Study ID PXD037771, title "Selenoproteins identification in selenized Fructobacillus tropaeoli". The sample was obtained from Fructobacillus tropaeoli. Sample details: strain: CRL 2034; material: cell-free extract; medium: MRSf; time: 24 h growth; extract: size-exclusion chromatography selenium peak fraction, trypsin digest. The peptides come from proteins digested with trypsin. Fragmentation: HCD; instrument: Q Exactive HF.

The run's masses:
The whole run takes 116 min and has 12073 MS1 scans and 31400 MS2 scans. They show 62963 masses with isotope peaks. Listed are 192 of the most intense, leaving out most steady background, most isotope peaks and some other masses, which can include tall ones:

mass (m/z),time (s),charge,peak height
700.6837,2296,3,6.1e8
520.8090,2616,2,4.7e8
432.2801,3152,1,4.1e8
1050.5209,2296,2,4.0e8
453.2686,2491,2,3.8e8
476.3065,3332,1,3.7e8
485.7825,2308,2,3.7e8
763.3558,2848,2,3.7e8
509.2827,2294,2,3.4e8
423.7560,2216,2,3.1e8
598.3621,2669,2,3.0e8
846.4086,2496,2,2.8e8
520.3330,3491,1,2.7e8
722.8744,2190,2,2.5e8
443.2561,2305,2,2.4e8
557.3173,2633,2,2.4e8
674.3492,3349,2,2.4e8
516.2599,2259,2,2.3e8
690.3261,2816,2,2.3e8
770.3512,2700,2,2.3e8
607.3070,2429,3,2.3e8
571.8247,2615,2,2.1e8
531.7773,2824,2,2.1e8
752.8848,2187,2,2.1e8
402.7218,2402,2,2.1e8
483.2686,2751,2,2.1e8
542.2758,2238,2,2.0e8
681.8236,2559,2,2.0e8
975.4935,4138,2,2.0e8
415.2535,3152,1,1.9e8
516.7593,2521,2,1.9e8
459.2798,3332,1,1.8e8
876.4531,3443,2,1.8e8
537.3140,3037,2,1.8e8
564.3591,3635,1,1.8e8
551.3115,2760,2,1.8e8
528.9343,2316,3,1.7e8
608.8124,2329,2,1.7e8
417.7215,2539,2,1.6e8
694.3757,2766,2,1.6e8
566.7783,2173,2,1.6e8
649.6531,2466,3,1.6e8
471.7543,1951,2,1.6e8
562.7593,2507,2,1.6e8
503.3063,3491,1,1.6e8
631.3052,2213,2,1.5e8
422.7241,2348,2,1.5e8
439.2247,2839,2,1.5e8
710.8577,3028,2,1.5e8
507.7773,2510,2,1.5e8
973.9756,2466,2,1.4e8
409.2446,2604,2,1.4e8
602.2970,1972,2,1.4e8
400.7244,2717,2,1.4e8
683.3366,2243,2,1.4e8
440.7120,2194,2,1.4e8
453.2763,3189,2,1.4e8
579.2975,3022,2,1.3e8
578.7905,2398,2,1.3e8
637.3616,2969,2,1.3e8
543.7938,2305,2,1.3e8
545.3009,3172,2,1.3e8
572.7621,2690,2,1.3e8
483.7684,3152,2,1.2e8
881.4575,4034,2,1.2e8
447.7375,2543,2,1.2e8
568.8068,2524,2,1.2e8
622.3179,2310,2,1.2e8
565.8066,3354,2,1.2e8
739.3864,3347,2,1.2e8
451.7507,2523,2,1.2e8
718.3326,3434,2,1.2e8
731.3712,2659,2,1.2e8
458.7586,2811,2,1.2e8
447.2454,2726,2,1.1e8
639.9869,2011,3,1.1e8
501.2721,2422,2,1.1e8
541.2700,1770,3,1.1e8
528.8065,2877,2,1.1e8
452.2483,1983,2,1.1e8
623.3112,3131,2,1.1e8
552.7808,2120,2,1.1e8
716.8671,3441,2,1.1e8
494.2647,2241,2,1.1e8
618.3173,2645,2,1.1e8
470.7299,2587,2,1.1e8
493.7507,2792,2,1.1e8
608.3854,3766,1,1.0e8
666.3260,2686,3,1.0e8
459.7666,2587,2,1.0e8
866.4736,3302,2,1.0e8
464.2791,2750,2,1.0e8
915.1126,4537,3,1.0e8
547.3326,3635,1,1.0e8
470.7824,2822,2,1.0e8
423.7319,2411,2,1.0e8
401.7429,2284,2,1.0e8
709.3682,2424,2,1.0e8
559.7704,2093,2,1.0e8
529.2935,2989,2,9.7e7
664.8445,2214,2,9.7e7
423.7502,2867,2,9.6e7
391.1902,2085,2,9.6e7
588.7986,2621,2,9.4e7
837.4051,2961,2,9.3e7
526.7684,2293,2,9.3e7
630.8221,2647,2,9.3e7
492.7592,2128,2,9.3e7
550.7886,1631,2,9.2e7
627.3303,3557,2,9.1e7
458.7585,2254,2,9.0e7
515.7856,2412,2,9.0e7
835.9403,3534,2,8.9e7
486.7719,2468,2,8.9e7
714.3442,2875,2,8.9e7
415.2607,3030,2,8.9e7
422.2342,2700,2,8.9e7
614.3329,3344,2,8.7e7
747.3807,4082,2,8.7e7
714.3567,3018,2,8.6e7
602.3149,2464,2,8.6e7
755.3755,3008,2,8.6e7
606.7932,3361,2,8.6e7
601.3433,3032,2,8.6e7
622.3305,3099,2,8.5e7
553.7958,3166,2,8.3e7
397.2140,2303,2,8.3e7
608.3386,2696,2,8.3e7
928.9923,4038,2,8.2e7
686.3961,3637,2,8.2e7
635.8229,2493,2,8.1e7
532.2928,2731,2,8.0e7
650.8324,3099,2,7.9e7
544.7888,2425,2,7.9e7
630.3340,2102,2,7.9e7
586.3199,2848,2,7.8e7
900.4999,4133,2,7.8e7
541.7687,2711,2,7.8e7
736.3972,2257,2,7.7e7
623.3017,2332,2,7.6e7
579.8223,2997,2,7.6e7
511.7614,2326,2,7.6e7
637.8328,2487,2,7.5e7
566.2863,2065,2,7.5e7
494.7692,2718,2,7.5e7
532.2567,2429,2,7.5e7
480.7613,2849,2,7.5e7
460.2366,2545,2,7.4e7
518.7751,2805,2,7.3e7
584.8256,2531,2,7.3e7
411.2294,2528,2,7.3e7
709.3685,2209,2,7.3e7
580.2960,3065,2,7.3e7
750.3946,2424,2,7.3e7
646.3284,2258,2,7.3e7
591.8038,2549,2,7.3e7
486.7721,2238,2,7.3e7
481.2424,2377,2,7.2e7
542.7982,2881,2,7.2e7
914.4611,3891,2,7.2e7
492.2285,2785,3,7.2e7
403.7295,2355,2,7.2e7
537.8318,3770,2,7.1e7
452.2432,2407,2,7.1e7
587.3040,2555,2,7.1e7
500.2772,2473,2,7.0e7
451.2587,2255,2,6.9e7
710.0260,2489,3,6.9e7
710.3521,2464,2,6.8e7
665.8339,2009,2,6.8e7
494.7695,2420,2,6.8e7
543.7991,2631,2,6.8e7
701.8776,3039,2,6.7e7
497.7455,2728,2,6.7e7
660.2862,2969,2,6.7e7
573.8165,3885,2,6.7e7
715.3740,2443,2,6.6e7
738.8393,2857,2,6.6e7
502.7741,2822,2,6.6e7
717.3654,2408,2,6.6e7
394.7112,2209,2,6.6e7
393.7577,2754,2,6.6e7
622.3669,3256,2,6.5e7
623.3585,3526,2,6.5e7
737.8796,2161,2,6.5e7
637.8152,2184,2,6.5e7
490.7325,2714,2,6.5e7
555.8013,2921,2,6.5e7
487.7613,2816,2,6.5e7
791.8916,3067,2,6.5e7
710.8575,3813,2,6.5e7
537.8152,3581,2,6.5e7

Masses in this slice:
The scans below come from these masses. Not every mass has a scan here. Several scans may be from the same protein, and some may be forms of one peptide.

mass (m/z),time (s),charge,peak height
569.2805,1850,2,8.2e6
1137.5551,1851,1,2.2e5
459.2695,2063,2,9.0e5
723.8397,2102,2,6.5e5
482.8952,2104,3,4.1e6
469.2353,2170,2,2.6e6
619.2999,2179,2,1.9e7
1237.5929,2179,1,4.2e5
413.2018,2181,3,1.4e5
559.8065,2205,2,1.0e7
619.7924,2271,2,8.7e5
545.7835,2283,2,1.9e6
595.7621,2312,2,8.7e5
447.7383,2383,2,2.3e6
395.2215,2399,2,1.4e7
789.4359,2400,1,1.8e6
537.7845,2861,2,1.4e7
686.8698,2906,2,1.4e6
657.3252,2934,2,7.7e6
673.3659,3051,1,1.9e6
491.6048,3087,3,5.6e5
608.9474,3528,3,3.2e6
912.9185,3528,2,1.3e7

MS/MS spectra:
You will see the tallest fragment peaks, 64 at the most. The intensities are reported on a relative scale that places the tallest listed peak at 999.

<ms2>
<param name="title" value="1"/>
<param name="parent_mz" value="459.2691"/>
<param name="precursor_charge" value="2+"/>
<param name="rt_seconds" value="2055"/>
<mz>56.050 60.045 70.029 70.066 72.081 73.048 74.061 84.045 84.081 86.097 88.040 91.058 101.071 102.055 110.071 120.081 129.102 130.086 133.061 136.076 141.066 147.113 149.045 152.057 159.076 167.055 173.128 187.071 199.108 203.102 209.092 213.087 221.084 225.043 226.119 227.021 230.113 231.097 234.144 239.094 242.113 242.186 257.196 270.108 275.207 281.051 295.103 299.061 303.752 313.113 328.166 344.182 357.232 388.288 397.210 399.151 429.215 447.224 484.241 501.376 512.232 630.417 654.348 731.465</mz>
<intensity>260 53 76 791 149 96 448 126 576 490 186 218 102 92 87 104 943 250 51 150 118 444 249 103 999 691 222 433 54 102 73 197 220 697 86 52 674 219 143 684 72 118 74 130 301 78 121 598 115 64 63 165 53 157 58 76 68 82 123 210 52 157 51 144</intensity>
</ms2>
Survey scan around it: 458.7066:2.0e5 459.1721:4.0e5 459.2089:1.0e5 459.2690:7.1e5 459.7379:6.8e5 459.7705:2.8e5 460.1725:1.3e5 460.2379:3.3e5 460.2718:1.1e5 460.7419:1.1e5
Peptide: DATEIIKK (firm, 99%)
Source protein: Translation initiation factor IF-2 (infB, A0ABM9MM95)
Explained peaks: {"147.113": "y1+ +K", "275.207": "y2+ +K", "388.288": "y3+ +I", "501.376": "y4+ +I", "630.417": "y5+ +E", "731.465": "y6+ +T", "187.071": "b2+ +DA", "129.102": "y1-H2O+", "130.086": "y1-NH3+", "257.196": "y2-H2O+", "357.232": "y6-H2O++", "270.108": "b3-H2O+", "399.151": "b4-H2O+", "512.232": "b5-H2O+", "88.040": "a1+", "159.076": "a2+", "344.182": "int TEI", "74.061": "immonium T", "84.045": "immonium E-H2O", "84.081": "immonium K-NH3", "86.097": "immonium L/I", "102.055": "immonium E"}

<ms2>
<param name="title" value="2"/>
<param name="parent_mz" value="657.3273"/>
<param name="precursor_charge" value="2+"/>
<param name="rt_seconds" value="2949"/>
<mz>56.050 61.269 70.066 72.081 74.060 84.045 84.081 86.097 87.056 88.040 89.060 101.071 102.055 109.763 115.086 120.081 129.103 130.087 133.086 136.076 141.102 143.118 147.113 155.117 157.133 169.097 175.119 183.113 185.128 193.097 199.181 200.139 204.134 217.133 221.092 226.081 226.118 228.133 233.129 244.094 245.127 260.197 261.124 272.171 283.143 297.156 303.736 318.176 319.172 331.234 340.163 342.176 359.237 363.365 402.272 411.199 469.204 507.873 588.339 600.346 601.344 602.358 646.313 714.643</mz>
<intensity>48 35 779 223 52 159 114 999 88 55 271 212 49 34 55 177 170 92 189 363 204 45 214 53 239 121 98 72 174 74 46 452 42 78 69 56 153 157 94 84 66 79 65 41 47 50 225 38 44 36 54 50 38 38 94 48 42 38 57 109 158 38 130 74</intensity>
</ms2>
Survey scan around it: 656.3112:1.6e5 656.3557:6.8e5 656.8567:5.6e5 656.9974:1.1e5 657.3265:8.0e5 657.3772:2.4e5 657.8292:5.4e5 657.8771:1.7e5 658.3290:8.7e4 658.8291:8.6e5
Peptide: APQNEWADAALK (firm, 99%)
Source protein: Amino acid ABC transporter permease (FTRO_0041360, A0A3F3GZS3)
Explained peaks: {"147.113": "y1+ +K", "260.197": "y2+ +L", "331.234": "y3+ +A", "402.272": "y4+ +A", "588.339": "y6+ +AD", "169.097": "b2+ +AP", "297.156": "b3+ +Q", "411.199": "b4+ +N", "129.103": "y1-H2O+", "130.087": "y1-NH3+", "141.102": "a2+", "340.163": "int PQN", "469.204": "int PQNE", "70.066": "immonium P", "84.045": "immonium E-H2O", "84.081": "immonium K-NH3", "86.097": "immonium L/I", "87.056": "immonium N", "88.040": "immonium D", "101.071": "immonium Q", "102.055": "immonium E"}

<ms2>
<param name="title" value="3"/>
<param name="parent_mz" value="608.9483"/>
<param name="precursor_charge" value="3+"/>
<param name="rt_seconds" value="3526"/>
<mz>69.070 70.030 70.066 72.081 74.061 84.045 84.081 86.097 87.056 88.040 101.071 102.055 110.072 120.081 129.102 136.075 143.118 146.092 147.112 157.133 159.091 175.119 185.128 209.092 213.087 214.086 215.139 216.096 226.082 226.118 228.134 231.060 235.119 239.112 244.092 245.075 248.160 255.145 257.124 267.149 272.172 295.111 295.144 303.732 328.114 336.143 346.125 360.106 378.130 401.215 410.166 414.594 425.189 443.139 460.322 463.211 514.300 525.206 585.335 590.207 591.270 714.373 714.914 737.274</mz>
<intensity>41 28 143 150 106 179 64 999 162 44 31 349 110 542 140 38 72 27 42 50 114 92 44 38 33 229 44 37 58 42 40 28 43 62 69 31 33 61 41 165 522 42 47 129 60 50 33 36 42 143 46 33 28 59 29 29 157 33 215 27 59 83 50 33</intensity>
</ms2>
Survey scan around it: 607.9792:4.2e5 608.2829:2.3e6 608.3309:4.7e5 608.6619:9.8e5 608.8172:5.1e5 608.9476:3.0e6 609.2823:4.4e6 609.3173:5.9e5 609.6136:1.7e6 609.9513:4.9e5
Peptide: FFDDETINEEALEPR (firm, 99%)
Source protein: Translation initiation factor IF-2 (infB, A0ABM9MM95)
Explained peaks: {"175.119": "y1+ +R", "272.172": "y2+ +P", "401.215": "y3+ +E", "514.300": "y4+ +L", "585.335": "y5+ +A", "714.373": "y6+ +E", "295.144": "b2+ +FF", "410.166": "b3+ +D", "525.206": "b4+ +D", "255.145": "y2-NH3+", "737.274": "b6-H2O+", "267.149": "a2+", "157.133": "int AL-CO", "185.128": "int AL", "215.139": "int TI", "216.096": "int NE-CO", "226.082": "int NE-H2O", "228.134": "int IN", "231.060": "int DD", "244.092": "int NE", "245.075": "int DE", "328.114": "int DET-H2O", "346.125": "int DET", "360.106": "int DDE", "378.130": "int FDD", "70.066": "immonium P", "74.061": "immonium T", "84.045": "immonium E-H2O", "86.097": "immonium L/I", "87.056": "immonium N", "88.040": "immonium D", "102.055": "immonium E", "120.081": "immonium F"}

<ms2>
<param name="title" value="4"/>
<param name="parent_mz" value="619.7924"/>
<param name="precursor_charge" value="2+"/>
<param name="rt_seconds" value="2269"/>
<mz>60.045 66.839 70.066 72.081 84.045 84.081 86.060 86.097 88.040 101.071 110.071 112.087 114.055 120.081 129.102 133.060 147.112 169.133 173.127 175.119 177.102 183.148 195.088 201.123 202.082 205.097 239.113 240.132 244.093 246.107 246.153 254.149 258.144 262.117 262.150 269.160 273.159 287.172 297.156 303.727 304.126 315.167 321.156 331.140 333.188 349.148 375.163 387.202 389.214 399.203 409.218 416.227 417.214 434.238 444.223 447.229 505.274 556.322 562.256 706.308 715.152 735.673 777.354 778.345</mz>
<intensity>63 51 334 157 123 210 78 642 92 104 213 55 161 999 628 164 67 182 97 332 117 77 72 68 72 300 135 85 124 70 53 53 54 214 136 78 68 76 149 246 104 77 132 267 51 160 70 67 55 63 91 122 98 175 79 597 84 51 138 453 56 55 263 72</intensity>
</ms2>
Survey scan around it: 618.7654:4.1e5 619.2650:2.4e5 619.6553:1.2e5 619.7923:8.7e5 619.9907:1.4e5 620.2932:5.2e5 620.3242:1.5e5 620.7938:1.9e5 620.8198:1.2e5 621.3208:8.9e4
Peptide: FGGSLASGN[+0.9840]NSAR (good, 90%); alternatively FGGSLASGNN[+0.9840]SAR (speculative, 5%)
The site of the modification is ambiguous.
Source protein: Translation initiation factor IF-2 (infB, A0ABM9MM95)
Explained peaks, assuming the first: {"175.119": "y1+ +R", "246.153": "y2+ +A", "333.188": "y3+ +S", "447.229": "y4+ +N", "562.256": "y5+ +N[+0.9840]", "706.308": "y7+ +SG", "777.354": "y8+ +A", "205.097": "b2+ +FG", "262.117": "b3+ +G", "349.148": "b4+ +S", "331.140": "b4-H2O+", "444.223": "b5-H2O+", "177.102": "a2+", "321.156": "a4+", "173.127": "int SL-CO", "201.123": "int SL", "202.082": "int NS", "240.132": "int GSL-H2O", "258.144": "int GSL", "315.167": "int GGSL", "60.045": "immonium S", "86.097": "immonium L/I", "112.087": "immonium R-NH3", "120.081": "immonium F"}

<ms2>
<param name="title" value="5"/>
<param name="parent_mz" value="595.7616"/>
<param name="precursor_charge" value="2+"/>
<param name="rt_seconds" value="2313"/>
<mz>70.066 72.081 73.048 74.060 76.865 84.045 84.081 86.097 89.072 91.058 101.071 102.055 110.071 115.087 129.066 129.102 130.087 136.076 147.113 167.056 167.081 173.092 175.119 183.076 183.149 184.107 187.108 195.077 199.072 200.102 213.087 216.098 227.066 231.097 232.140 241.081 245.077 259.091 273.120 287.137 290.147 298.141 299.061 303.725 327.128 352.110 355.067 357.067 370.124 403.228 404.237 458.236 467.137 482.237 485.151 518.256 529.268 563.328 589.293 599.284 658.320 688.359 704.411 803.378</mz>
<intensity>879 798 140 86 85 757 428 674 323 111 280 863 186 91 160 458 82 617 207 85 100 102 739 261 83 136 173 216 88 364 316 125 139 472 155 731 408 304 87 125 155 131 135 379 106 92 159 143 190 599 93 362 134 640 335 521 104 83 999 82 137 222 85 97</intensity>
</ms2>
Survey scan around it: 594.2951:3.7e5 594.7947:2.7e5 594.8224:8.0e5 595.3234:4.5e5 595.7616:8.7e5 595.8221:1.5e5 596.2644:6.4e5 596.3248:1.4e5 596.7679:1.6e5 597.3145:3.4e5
Peptide: EEEDVADIDR (firm, 99%)
Source protein: Translation initiation factor IF-2 (infB, A0ABM9MM95)
Explained peaks: {"175.119": "y1+ +R", "290.147": "y2+ +D", "403.228": "y3+ +I", "518.256": "y4+ +D", "589.293": "y5+ +A", "688.359": "y6+ +V", "803.378": "y7+ +D", "259.091": "b2+ +EE", "273.120": "y2-NH3+", "241.081": "b2-H2O+", "370.124": "b3-H2O+", "485.151": "b4-H2O+", "102.055": "a1+", "231.097": "a2+", "227.066": "int ED-H2O", "245.077": "int ED", "72.081": "immonium V", "84.045": "immonium E-H2O", "86.097": "immonium L/I"}

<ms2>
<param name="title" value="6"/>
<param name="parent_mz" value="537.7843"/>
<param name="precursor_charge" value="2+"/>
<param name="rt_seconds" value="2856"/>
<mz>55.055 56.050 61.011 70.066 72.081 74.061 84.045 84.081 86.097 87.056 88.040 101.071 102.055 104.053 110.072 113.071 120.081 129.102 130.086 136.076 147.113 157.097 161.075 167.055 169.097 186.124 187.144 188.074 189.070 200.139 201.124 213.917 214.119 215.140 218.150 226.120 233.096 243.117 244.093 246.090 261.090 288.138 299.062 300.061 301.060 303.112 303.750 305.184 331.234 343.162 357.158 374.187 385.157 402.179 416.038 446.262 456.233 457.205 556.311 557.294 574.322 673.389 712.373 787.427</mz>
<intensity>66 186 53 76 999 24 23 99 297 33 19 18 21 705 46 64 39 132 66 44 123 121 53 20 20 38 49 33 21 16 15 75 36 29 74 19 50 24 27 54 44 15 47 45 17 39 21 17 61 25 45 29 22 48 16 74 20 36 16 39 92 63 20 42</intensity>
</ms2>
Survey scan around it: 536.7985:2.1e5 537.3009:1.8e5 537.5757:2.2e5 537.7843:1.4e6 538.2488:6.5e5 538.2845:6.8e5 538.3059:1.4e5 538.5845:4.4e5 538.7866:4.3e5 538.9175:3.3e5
Peptide: VGMNVQDLAK (firm, 99%)
Source protein: Translation initiation factor IF-2 (infB, A0ABM9MM95)
Explained peaks: {"147.113": "y1+ +K", "218.150": "y2+ +A", "331.234": "y3+ +L", "446.262": "y4+ +D", "574.322": "y5+ +Q", "673.389": "y6+ +V", "787.427": "y7+ +N", "157.097": "b2+ +VG", "288.138": "b3+ +M", "402.179": "b4+ +N", "130.086": "y1-NH3+", "200.139": "y2-H2O+", "201.124": "y2-NH3+", "556.311": "y5-H2O+", "557.294": "y5-NH3+", "385.157": "b4-NH3+", "129.102": "a2+", "374.187": "a4+", "161.075": "int GM-CO", "186.124": "int NV-CO", "189.070": "int GM", "214.119": "int NV", "244.093": "int QD", "246.090": "int MN", "303.112": "int GMN", "343.162": "int VQD", "457.205": "int NVQD", "72.081": "immonium V", "84.045": "immonium Q-NH3", "84.081": "immonium K-NH3", "86.097": "immonium L/I", "87.056": "immonium N", "88.040": "immonium D", "101.071": "immonium Q", "104.053": "immonium M"}

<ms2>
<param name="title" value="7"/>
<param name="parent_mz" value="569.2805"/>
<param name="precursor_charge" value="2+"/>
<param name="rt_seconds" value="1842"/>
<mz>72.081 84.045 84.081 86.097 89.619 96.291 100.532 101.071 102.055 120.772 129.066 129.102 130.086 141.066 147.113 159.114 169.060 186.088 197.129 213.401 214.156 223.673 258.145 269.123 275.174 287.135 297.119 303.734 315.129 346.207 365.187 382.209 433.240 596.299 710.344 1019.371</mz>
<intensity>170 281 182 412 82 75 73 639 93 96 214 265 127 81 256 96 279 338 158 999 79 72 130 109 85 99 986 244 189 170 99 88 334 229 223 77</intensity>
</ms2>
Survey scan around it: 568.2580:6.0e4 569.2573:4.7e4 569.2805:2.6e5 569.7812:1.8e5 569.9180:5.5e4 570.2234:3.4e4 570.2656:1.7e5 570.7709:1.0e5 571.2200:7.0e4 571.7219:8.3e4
Peptide: EGQINYSAQK (firm, 99%)
Source protein: Translation initiation factor IF-2 (infB, A0ABM9MM95)
Explained peaks: {"147.113": "y1+ +K", "275.174": "y2+ +Q", "346.207": "y3+ +A", "433.240": "y4+ +S", "596.299": "y5+ +Y", "710.344": "y6+ +N", "315.129": "b3+ +EGQ", "129.102": "y1-H2O+", "130.086": "y1-NH3+", "258.145": "y2-NH3+", "169.060": "b2-H2O+", "297.119": "b3-H2O+", "102.055": "a1+", "287.135": "a3+", "186.088": "int GQ", "84.045": "immonium E-H2O", "84.081": "immonium K-NH3", "86.097": "immonium L/I", "101.071": "immonium Q"}

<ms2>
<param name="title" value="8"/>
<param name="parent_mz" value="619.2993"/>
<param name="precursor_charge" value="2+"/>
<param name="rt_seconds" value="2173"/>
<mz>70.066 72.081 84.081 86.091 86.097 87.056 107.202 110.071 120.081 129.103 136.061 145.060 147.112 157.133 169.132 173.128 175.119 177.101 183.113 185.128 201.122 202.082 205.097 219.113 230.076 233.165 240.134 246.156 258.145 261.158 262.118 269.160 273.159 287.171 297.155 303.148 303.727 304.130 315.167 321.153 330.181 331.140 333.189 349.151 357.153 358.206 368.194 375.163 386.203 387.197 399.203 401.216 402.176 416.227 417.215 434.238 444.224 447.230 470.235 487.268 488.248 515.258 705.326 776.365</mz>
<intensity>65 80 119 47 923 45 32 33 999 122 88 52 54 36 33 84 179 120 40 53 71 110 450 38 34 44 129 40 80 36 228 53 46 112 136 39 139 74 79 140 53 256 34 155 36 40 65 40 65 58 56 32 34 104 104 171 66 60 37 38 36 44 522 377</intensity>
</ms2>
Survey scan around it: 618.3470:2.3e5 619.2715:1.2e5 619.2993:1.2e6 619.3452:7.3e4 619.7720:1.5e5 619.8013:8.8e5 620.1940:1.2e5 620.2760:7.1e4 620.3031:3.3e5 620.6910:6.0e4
Against scan 4, the neutral mass is about 0.99 Da lighter. Shared peaks include scan 4's b2+, b3+, b4+, y1+, y2+, y3+ and y4+. Moved by the same mass: that scan's y7+ to 705.326, y8+ to 776.365.
Peptide: FGGSLASGNNSAR (firm, 99%)
Source protein: Translation initiation factor IF-2 (infB, A0ABM9MM95)
Explained peaks: {"175.119": "y1+ +R", "246.156": "y2+ +A", "333.189": "y3+ +S", "447.230": "y4+ +N", "705.326": "y7+ +SGN", "776.365": "y8+ +A", "205.097": "b2+ +FG", "262.118": "b3+ +G", "349.151": "b4+ +S", "331.140": "b4-H2O+", "444.224": "b5-H2O+", "515.258": "b6-H2O+", "177.101": "a2+", "145.060": "int GS", "157.133": "int LA-CO", "173.128": "int SL-CO", "183.113": "int SL-H2O", "185.128": "int LA", "201.122": "int SL", "202.082": "int NS", "240.134": "int GSL-H2O", "258.145": "int GSL", "315.167": "int GGSL", "86.097": "immonium L/I", "87.056": "immonium N", "120.081": "immonium F"}

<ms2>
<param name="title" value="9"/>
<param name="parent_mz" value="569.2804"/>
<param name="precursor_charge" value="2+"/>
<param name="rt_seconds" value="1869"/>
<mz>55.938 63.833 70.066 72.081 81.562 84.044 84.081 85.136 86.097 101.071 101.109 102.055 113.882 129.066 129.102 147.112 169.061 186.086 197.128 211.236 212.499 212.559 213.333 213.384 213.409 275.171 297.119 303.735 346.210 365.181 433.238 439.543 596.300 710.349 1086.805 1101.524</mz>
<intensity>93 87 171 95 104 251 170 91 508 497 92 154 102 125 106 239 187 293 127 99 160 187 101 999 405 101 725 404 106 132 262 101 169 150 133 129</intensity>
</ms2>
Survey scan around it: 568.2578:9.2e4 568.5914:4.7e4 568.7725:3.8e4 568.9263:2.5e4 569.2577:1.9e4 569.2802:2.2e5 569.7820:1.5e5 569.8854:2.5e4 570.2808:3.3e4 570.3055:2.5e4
Same precursor as scan 7 and at about the same time. The peaks in common include that scan's y1+, y2+, y3+, y4+, y5+ and y6+.
Peptide: EGQINYSAQK (firm, 99%)
Source protein: Translation initiation factor IF-2 (infB, A0ABM9MM95)
Explained peaks: {"147.112": "y1+ +K", "275.171": "y2+ +Q", "346.210": "y3+ +A", "433.238": "y4+ +S", "596.300": "y5+ +Y", "710.349": "y6+ +N", "129.102": "y1-H2O+", "169.061": "b2-H2O+", "297.119": "b3-H2O+", "102.055": "a1+", "84.044": "immonium E-H2O", "84.081": "immonium K-NH3", "86.097": "immonium L/I", "101.071": "immonium Q"}

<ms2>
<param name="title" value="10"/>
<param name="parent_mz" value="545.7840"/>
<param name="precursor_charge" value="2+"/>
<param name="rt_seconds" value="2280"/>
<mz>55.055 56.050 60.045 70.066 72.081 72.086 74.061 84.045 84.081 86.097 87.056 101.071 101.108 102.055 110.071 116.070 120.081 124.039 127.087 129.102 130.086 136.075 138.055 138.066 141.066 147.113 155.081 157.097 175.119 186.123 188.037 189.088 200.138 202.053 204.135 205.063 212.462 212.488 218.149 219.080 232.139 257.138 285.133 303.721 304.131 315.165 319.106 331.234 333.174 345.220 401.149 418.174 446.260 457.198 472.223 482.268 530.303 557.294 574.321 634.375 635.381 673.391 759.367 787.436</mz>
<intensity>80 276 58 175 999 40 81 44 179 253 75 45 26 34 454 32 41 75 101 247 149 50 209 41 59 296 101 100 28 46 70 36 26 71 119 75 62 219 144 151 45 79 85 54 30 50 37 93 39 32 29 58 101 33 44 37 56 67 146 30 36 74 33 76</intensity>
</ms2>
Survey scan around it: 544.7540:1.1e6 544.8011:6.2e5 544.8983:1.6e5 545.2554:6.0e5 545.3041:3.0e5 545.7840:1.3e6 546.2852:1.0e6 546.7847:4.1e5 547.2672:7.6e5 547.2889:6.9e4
Against scan 6, this peptide measures about 16.00 Da heavier. Recurring here: scan 6's b2+, y1+, y2+, y3+, y4+, y5+, y6+ and y7+. Shifted by that mass: that scan's b3+ to 304.131, b4+ to 418.174.
Peptide: VGM[+15.9949]NVQDLAK (firm, 99%)
Source protein: Translation initiation factor IF-2 (infB, A0ABM9MM95)
Explained peaks: {"147.113": "y1+ +K", "218.149": "y2+ +A", "331.234": "y3+ +L", "446.260": "y4+ +D", "574.321": "y5+ +Q", "673.391": "y6+ +V", "787.436": "y7+ +N", "157.097": "b2+ +VG", "304.131": "b3+ +M[+15.9949]", "418.174": "b4+ +N", "130.086": "y1-NH3+", "200.138": "y2-H2O+", "557.294": "y5-NH3+", "401.149": "b4-NH3+", "129.102": "a2+", "205.063": "int GM[+15.9949]", "319.106": "int GM[+15.9949]N", "72.081": "immonium V", "84.045": "immonium Q-NH3", "84.081": "immonium K-NH3", "86.097": "immonium L/I", "87.056": "immonium N", "101.071": "immonium Q", "101.108": "immonium K"}

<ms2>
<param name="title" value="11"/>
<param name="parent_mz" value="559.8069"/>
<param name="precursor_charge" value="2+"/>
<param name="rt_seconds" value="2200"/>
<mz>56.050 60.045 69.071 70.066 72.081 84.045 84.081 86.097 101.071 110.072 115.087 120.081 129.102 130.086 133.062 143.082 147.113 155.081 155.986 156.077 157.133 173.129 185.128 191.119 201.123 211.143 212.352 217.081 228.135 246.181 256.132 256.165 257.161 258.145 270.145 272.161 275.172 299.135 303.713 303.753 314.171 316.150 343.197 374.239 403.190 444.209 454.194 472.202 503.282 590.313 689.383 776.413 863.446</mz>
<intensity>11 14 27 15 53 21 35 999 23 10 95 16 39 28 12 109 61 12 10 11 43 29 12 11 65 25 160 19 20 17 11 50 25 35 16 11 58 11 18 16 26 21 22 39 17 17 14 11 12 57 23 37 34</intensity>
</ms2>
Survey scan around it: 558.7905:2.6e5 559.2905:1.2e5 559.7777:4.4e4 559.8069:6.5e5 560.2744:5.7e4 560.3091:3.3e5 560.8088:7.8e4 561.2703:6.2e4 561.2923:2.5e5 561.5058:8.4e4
Peptide: AAISSVSEVQK (firm, 99%)
Source protein: Amino acid ABC transporter permease (FTRO_0041360, A0A3F3GZS3)
Explained peaks: {"147.113": "y1+ +K", "275.172": "y2+ +Q", "374.239": "y3+ +V", "503.282": "y4+ +E", "590.313": "y5+ +S", "689.383": "y6+ +V", "776.413": "y7+ +S", "863.446": "y8+ +S", "143.082": "b2+ +AA", "256.165": "b3+ +I", "343.197": "b4+ +S", "129.102": "y1-H2O+", "130.086": "y1-NH3+", "257.161": "y2-H2O+", "258.145": "y2-NH3+", "115.087": "a2+", "157.133": "int AI-CO", "173.129": "int IS-CO", "185.128": "int AI", "201.123": "int IS", "217.081": "int SE", "228.135": "int VQ", "272.161": "int AIS", "316.150": "int VSE", "444.209": "int SEVQ", "60.045": "immonium S", "72.081": "immonium V", "84.045": "immonium E-H2O", "84.081": "immonium K-NH3", "86.097": "immonium L/I", "101.071": "immonium Q"}

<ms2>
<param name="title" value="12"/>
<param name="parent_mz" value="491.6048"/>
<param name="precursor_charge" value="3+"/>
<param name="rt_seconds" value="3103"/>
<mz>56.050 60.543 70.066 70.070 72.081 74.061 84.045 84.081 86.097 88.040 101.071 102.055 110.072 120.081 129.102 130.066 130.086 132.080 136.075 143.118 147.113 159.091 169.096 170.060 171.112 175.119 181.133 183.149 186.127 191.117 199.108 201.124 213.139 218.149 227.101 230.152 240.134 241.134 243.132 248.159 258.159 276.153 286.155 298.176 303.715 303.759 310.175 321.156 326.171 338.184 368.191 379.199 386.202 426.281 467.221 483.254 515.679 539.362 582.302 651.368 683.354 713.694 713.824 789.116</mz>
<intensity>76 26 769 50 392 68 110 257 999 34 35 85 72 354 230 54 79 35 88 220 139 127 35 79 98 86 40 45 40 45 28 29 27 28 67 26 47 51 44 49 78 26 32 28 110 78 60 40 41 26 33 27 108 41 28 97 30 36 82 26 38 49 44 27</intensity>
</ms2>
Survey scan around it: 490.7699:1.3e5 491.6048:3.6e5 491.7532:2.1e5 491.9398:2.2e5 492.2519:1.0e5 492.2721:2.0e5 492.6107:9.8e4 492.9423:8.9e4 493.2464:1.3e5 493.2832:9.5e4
Peptide: KEQPLPEVLEYK (good, 90%)
Source protein: Translation initiation factor IF-2 (infB, A0ABM9MM95)
Explained peaks: {"147.113": "y1+ +K", "74.061": "y1++", "310.175": "y2+ +Y", "651.368": "y5+ +VLE", "386.202": "b3+ +KEQ", "483.254": "b4+ +P", "129.102": "y1-H2O+", "130.086": "y1-NH3+", "240.134": "b2-H2O+", "368.191": "b3-H2O+", "230.152": "a2+", "199.108": "int PE-CO", "227.101": "int PE", "243.132": "int LE", "326.171": "int PEV", "70.066": "immonium P", "72.081": "immonium V", "84.045": "immonium E-H2O", "84.081": "immonium K-NH3", "86.097": "immonium L/I", "101.071": "immonium Q", "102.055": "immonium E", "136.075": "immonium Y"}

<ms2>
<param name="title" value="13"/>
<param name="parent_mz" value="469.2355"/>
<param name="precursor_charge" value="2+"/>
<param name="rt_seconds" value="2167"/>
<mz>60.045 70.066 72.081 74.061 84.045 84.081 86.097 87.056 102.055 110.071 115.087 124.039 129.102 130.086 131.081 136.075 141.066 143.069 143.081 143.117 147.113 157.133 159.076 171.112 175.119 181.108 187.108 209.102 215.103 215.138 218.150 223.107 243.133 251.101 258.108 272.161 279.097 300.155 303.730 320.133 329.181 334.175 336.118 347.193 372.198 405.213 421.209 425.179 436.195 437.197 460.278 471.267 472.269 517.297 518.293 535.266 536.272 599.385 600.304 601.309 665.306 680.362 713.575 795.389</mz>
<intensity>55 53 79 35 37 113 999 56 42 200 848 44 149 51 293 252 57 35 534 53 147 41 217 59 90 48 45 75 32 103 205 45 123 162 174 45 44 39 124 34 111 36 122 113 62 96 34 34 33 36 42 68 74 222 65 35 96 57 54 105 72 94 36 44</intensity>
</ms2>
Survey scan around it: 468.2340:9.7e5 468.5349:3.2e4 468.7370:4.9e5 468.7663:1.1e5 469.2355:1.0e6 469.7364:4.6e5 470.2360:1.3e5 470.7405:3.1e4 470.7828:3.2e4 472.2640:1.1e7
Peptide: AADYGIEAK (firm, 99%)
Source protein: Translation initiation factor IF-2 (infB, A0ABM9MM95)
Explained peaks: {"147.113": "y1+ +K", "218.150": "y2+ +A", "347.193": "y3+ +E", "460.278": "y4+ +I", "517.297": "y5+ +G", "680.362": "y6+ +Y", "795.389": "y7+ +D", "143.081": "b2+ +AA", "258.108": "b3+ +D", "129.102": "y1-H2O+", "130.086": "y1-NH3+", "329.181": "y3-H2O+", "115.087": "a2+", "143.117": "int GI-CO", "171.112": "int GI", "215.138": "int IE-CO", "243.133": "int IE", "251.101": "int DY-CO", "279.097": "int DY", "300.155": "int GIE", "334.175": "int YGI", "336.118": "int DYG", "84.045": "immonium E-H2O", "84.081": "immonium K-NH3", "86.097": "immonium L/I", "102.055": "immonium E", "136.075": "immonium Y"}

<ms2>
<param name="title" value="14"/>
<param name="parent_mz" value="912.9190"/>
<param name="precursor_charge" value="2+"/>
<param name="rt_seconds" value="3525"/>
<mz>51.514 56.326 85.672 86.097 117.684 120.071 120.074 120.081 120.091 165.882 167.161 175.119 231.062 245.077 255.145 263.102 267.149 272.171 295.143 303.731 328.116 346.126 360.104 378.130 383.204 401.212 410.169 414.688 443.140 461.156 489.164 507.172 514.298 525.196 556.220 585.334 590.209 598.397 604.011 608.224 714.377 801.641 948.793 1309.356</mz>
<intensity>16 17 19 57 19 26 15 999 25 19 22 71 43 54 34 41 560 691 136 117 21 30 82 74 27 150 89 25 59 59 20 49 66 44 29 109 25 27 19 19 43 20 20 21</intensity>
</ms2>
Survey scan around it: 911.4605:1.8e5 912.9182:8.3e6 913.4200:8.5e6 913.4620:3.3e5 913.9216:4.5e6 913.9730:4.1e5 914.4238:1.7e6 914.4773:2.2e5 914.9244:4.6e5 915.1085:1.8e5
The same neutral mass as scan 3, at another charge and at about the same time. Shared peaks include scan 3's b3+, b4+, y1+, y2+, y3+, y4+, y5+ and y6+.
Peptide: FFDDETINEEALEPR (firm, 99%)
Source protein: Translation initiation factor IF-2 (infB, A0ABM9MM95)
Explained peaks: {"175.119": "y1+ +R", "272.171": "y2+ +P", "401.212": "y3+ +E", "514.298": "y4+ +L", "585.334": "y5+ +A", "714.377": "y6+ +E", "295.143": "b2+ +FF", "410.169": "b3+ +D", "525.196": "b4+ +D", "255.145": "y2-NH3+", "383.204": "y3-H2O+", "267.149": "a2+", "231.062": "int DD", "245.077": "int DE", "263.102": "int FD", "328.116": "int DET-H2O", "346.126": "int DET", "360.104": "int DDE", "378.130": "int FDD", "507.172": "int FDDE", "86.097": "immonium L/I", "120.081": "immonium F"}

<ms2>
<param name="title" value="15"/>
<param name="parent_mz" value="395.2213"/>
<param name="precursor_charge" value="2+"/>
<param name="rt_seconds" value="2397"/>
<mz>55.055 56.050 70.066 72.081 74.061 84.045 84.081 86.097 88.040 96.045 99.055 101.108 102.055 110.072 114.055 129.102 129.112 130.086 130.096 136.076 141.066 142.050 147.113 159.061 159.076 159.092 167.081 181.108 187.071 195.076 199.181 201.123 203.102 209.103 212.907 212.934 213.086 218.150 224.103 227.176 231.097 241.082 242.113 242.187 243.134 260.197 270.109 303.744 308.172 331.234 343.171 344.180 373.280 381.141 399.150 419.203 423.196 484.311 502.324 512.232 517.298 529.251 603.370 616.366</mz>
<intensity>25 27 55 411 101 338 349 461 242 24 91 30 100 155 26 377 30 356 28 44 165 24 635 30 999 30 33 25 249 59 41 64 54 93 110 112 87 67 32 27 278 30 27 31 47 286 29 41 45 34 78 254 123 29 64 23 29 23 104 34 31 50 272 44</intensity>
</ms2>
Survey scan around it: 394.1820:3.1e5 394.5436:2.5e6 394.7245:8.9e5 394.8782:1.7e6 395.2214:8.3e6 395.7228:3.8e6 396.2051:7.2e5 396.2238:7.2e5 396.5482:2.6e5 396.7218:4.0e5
Compared with scan 1, the neutral mass is about 128.10 Da lighter. Shared peaks include that scan's b2+ and y1+. Moved by the same mass: scan 1's y3+ to 260.197 (y2+ here), y4+ to 373.280 (y3+ here), y5+ to 502.324 (y4+ here), y6+ to 603.370 (y5+ here).
Peptide: DATEIIK (good, 90%)
Source protein: Translation initiation factor IF-2 (infB, A0ABM9MM95)
Explained peaks: {"147.113": "y1+ +K", "260.197": "y2+ +I", "373.280": "y3+ +I", "502.324": "y4+ +E", "603.370": "y5+ +T", "187.071": "b2+ +DA", "129.102": "y1-H2O+", "130.086": "y1-NH3+", "242.187": "y2-H2O+", "484.311": "y4-H2O+", "270.109": "b3-H2O+", "399.150": "b4-H2O+", "512.232": "b5-H2O+", "88.040": "a1+", "159.076": "a2+", "199.181": "int II-CO", "203.102": "int TE-CO", "213.086": "int TE-H2O", "227.176": "int II", "231.097": "int TE", "243.134": "int EI", "344.180": "int TEI", "74.061": "immonium T", "84.045": "immonium E-H2O", "84.081": "immonium K-NH3", "86.097": "immonium L/I", "101.108": "immonium K", "102.055": "immonium E"}

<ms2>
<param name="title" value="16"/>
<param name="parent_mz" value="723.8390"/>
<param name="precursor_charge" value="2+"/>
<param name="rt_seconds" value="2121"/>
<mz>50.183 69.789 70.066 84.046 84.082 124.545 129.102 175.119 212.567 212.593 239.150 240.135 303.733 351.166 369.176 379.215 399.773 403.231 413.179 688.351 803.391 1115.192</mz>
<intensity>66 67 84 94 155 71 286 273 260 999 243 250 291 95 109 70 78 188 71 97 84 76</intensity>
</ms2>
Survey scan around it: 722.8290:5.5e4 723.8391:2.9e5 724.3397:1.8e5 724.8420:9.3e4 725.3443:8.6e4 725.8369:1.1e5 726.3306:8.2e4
Compared with scan 5, the neutral mass is about 256.15 Da heavier. Recurring here: that scan's y1+, y3+, y6+ and y7+.
Peptide: QKEEEDVADIDR (good, 90%)
Source protein: Translation initiation factor IF-2 (infB, A0ABM9MM95)
Explained peaks: {"175.119": "y1+ +R", "403.231": "y3+ +ID", "688.351": "y6+ +VAD", "803.391": "y7+ +D", "239.150": "b2-H2O+", "240.135": "b2-NH3+", "369.176": "b3-NH3+", "84.046": "immonium E-H2O", "84.082": "immonium K-NH3"}

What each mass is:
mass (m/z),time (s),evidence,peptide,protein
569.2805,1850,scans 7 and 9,EGQINYSAQK,infB
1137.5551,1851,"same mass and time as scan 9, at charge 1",EGQINYSAQK,infB
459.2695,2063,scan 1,DATEIIKK,infB
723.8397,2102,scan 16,QKEEEDVADIDR,infB
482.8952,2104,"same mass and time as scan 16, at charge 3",QKEEEDVADIDR,infB
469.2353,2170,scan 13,AADYGIEAK,infB
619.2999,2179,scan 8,FGGSLASGNNSAR,infB
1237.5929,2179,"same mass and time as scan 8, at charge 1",FGGSLASGNNSAR,infB
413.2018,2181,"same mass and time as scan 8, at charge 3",FGGSLASGNNSAR,infB
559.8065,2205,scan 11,AAISSVSEVQK,Amino acid ABC transporter permease (A0A3F3GZS3)
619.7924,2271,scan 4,FGGSLASGN[+0.9840]NSAR (site uncertain),infB
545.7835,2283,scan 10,VGM[+15.9949]NVQDLAK,infB
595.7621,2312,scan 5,EEEDVADIDR,infB
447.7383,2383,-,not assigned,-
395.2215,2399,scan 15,DATEIIK,infB
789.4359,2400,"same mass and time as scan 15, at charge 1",DATEIIK,infB
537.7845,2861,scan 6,VGMNVQDLAK,infB
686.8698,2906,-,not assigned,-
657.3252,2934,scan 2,APQNEWADAALK,Amino acid ABC transporter permease (A0A3F3GZS3)
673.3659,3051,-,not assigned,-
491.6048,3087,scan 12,KEQPLPEVLEYK,infB
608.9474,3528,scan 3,FFDDETINEEALEPR,infB
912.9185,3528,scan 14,FFDDETINEEALEPR,infB

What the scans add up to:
- Scans 1, 3, 4, 5, 6, 7, 8, 9, 10, 12, 13, 14, 15 and 16: 10 peptides of Translation initiation factor IF-2 (infB, A0ABM9MM95). These scans cover residues 107-116, 175-187, 232-253, 258-265 and 288-323 of its 821 residues.
- Scans 2 and 11: 2 peptides of Amino acid ABC transporter permease (FTRO_0041360, A0A3F3GZS3). These scans cover residues 49-60 and 122-132 of its 232 residues.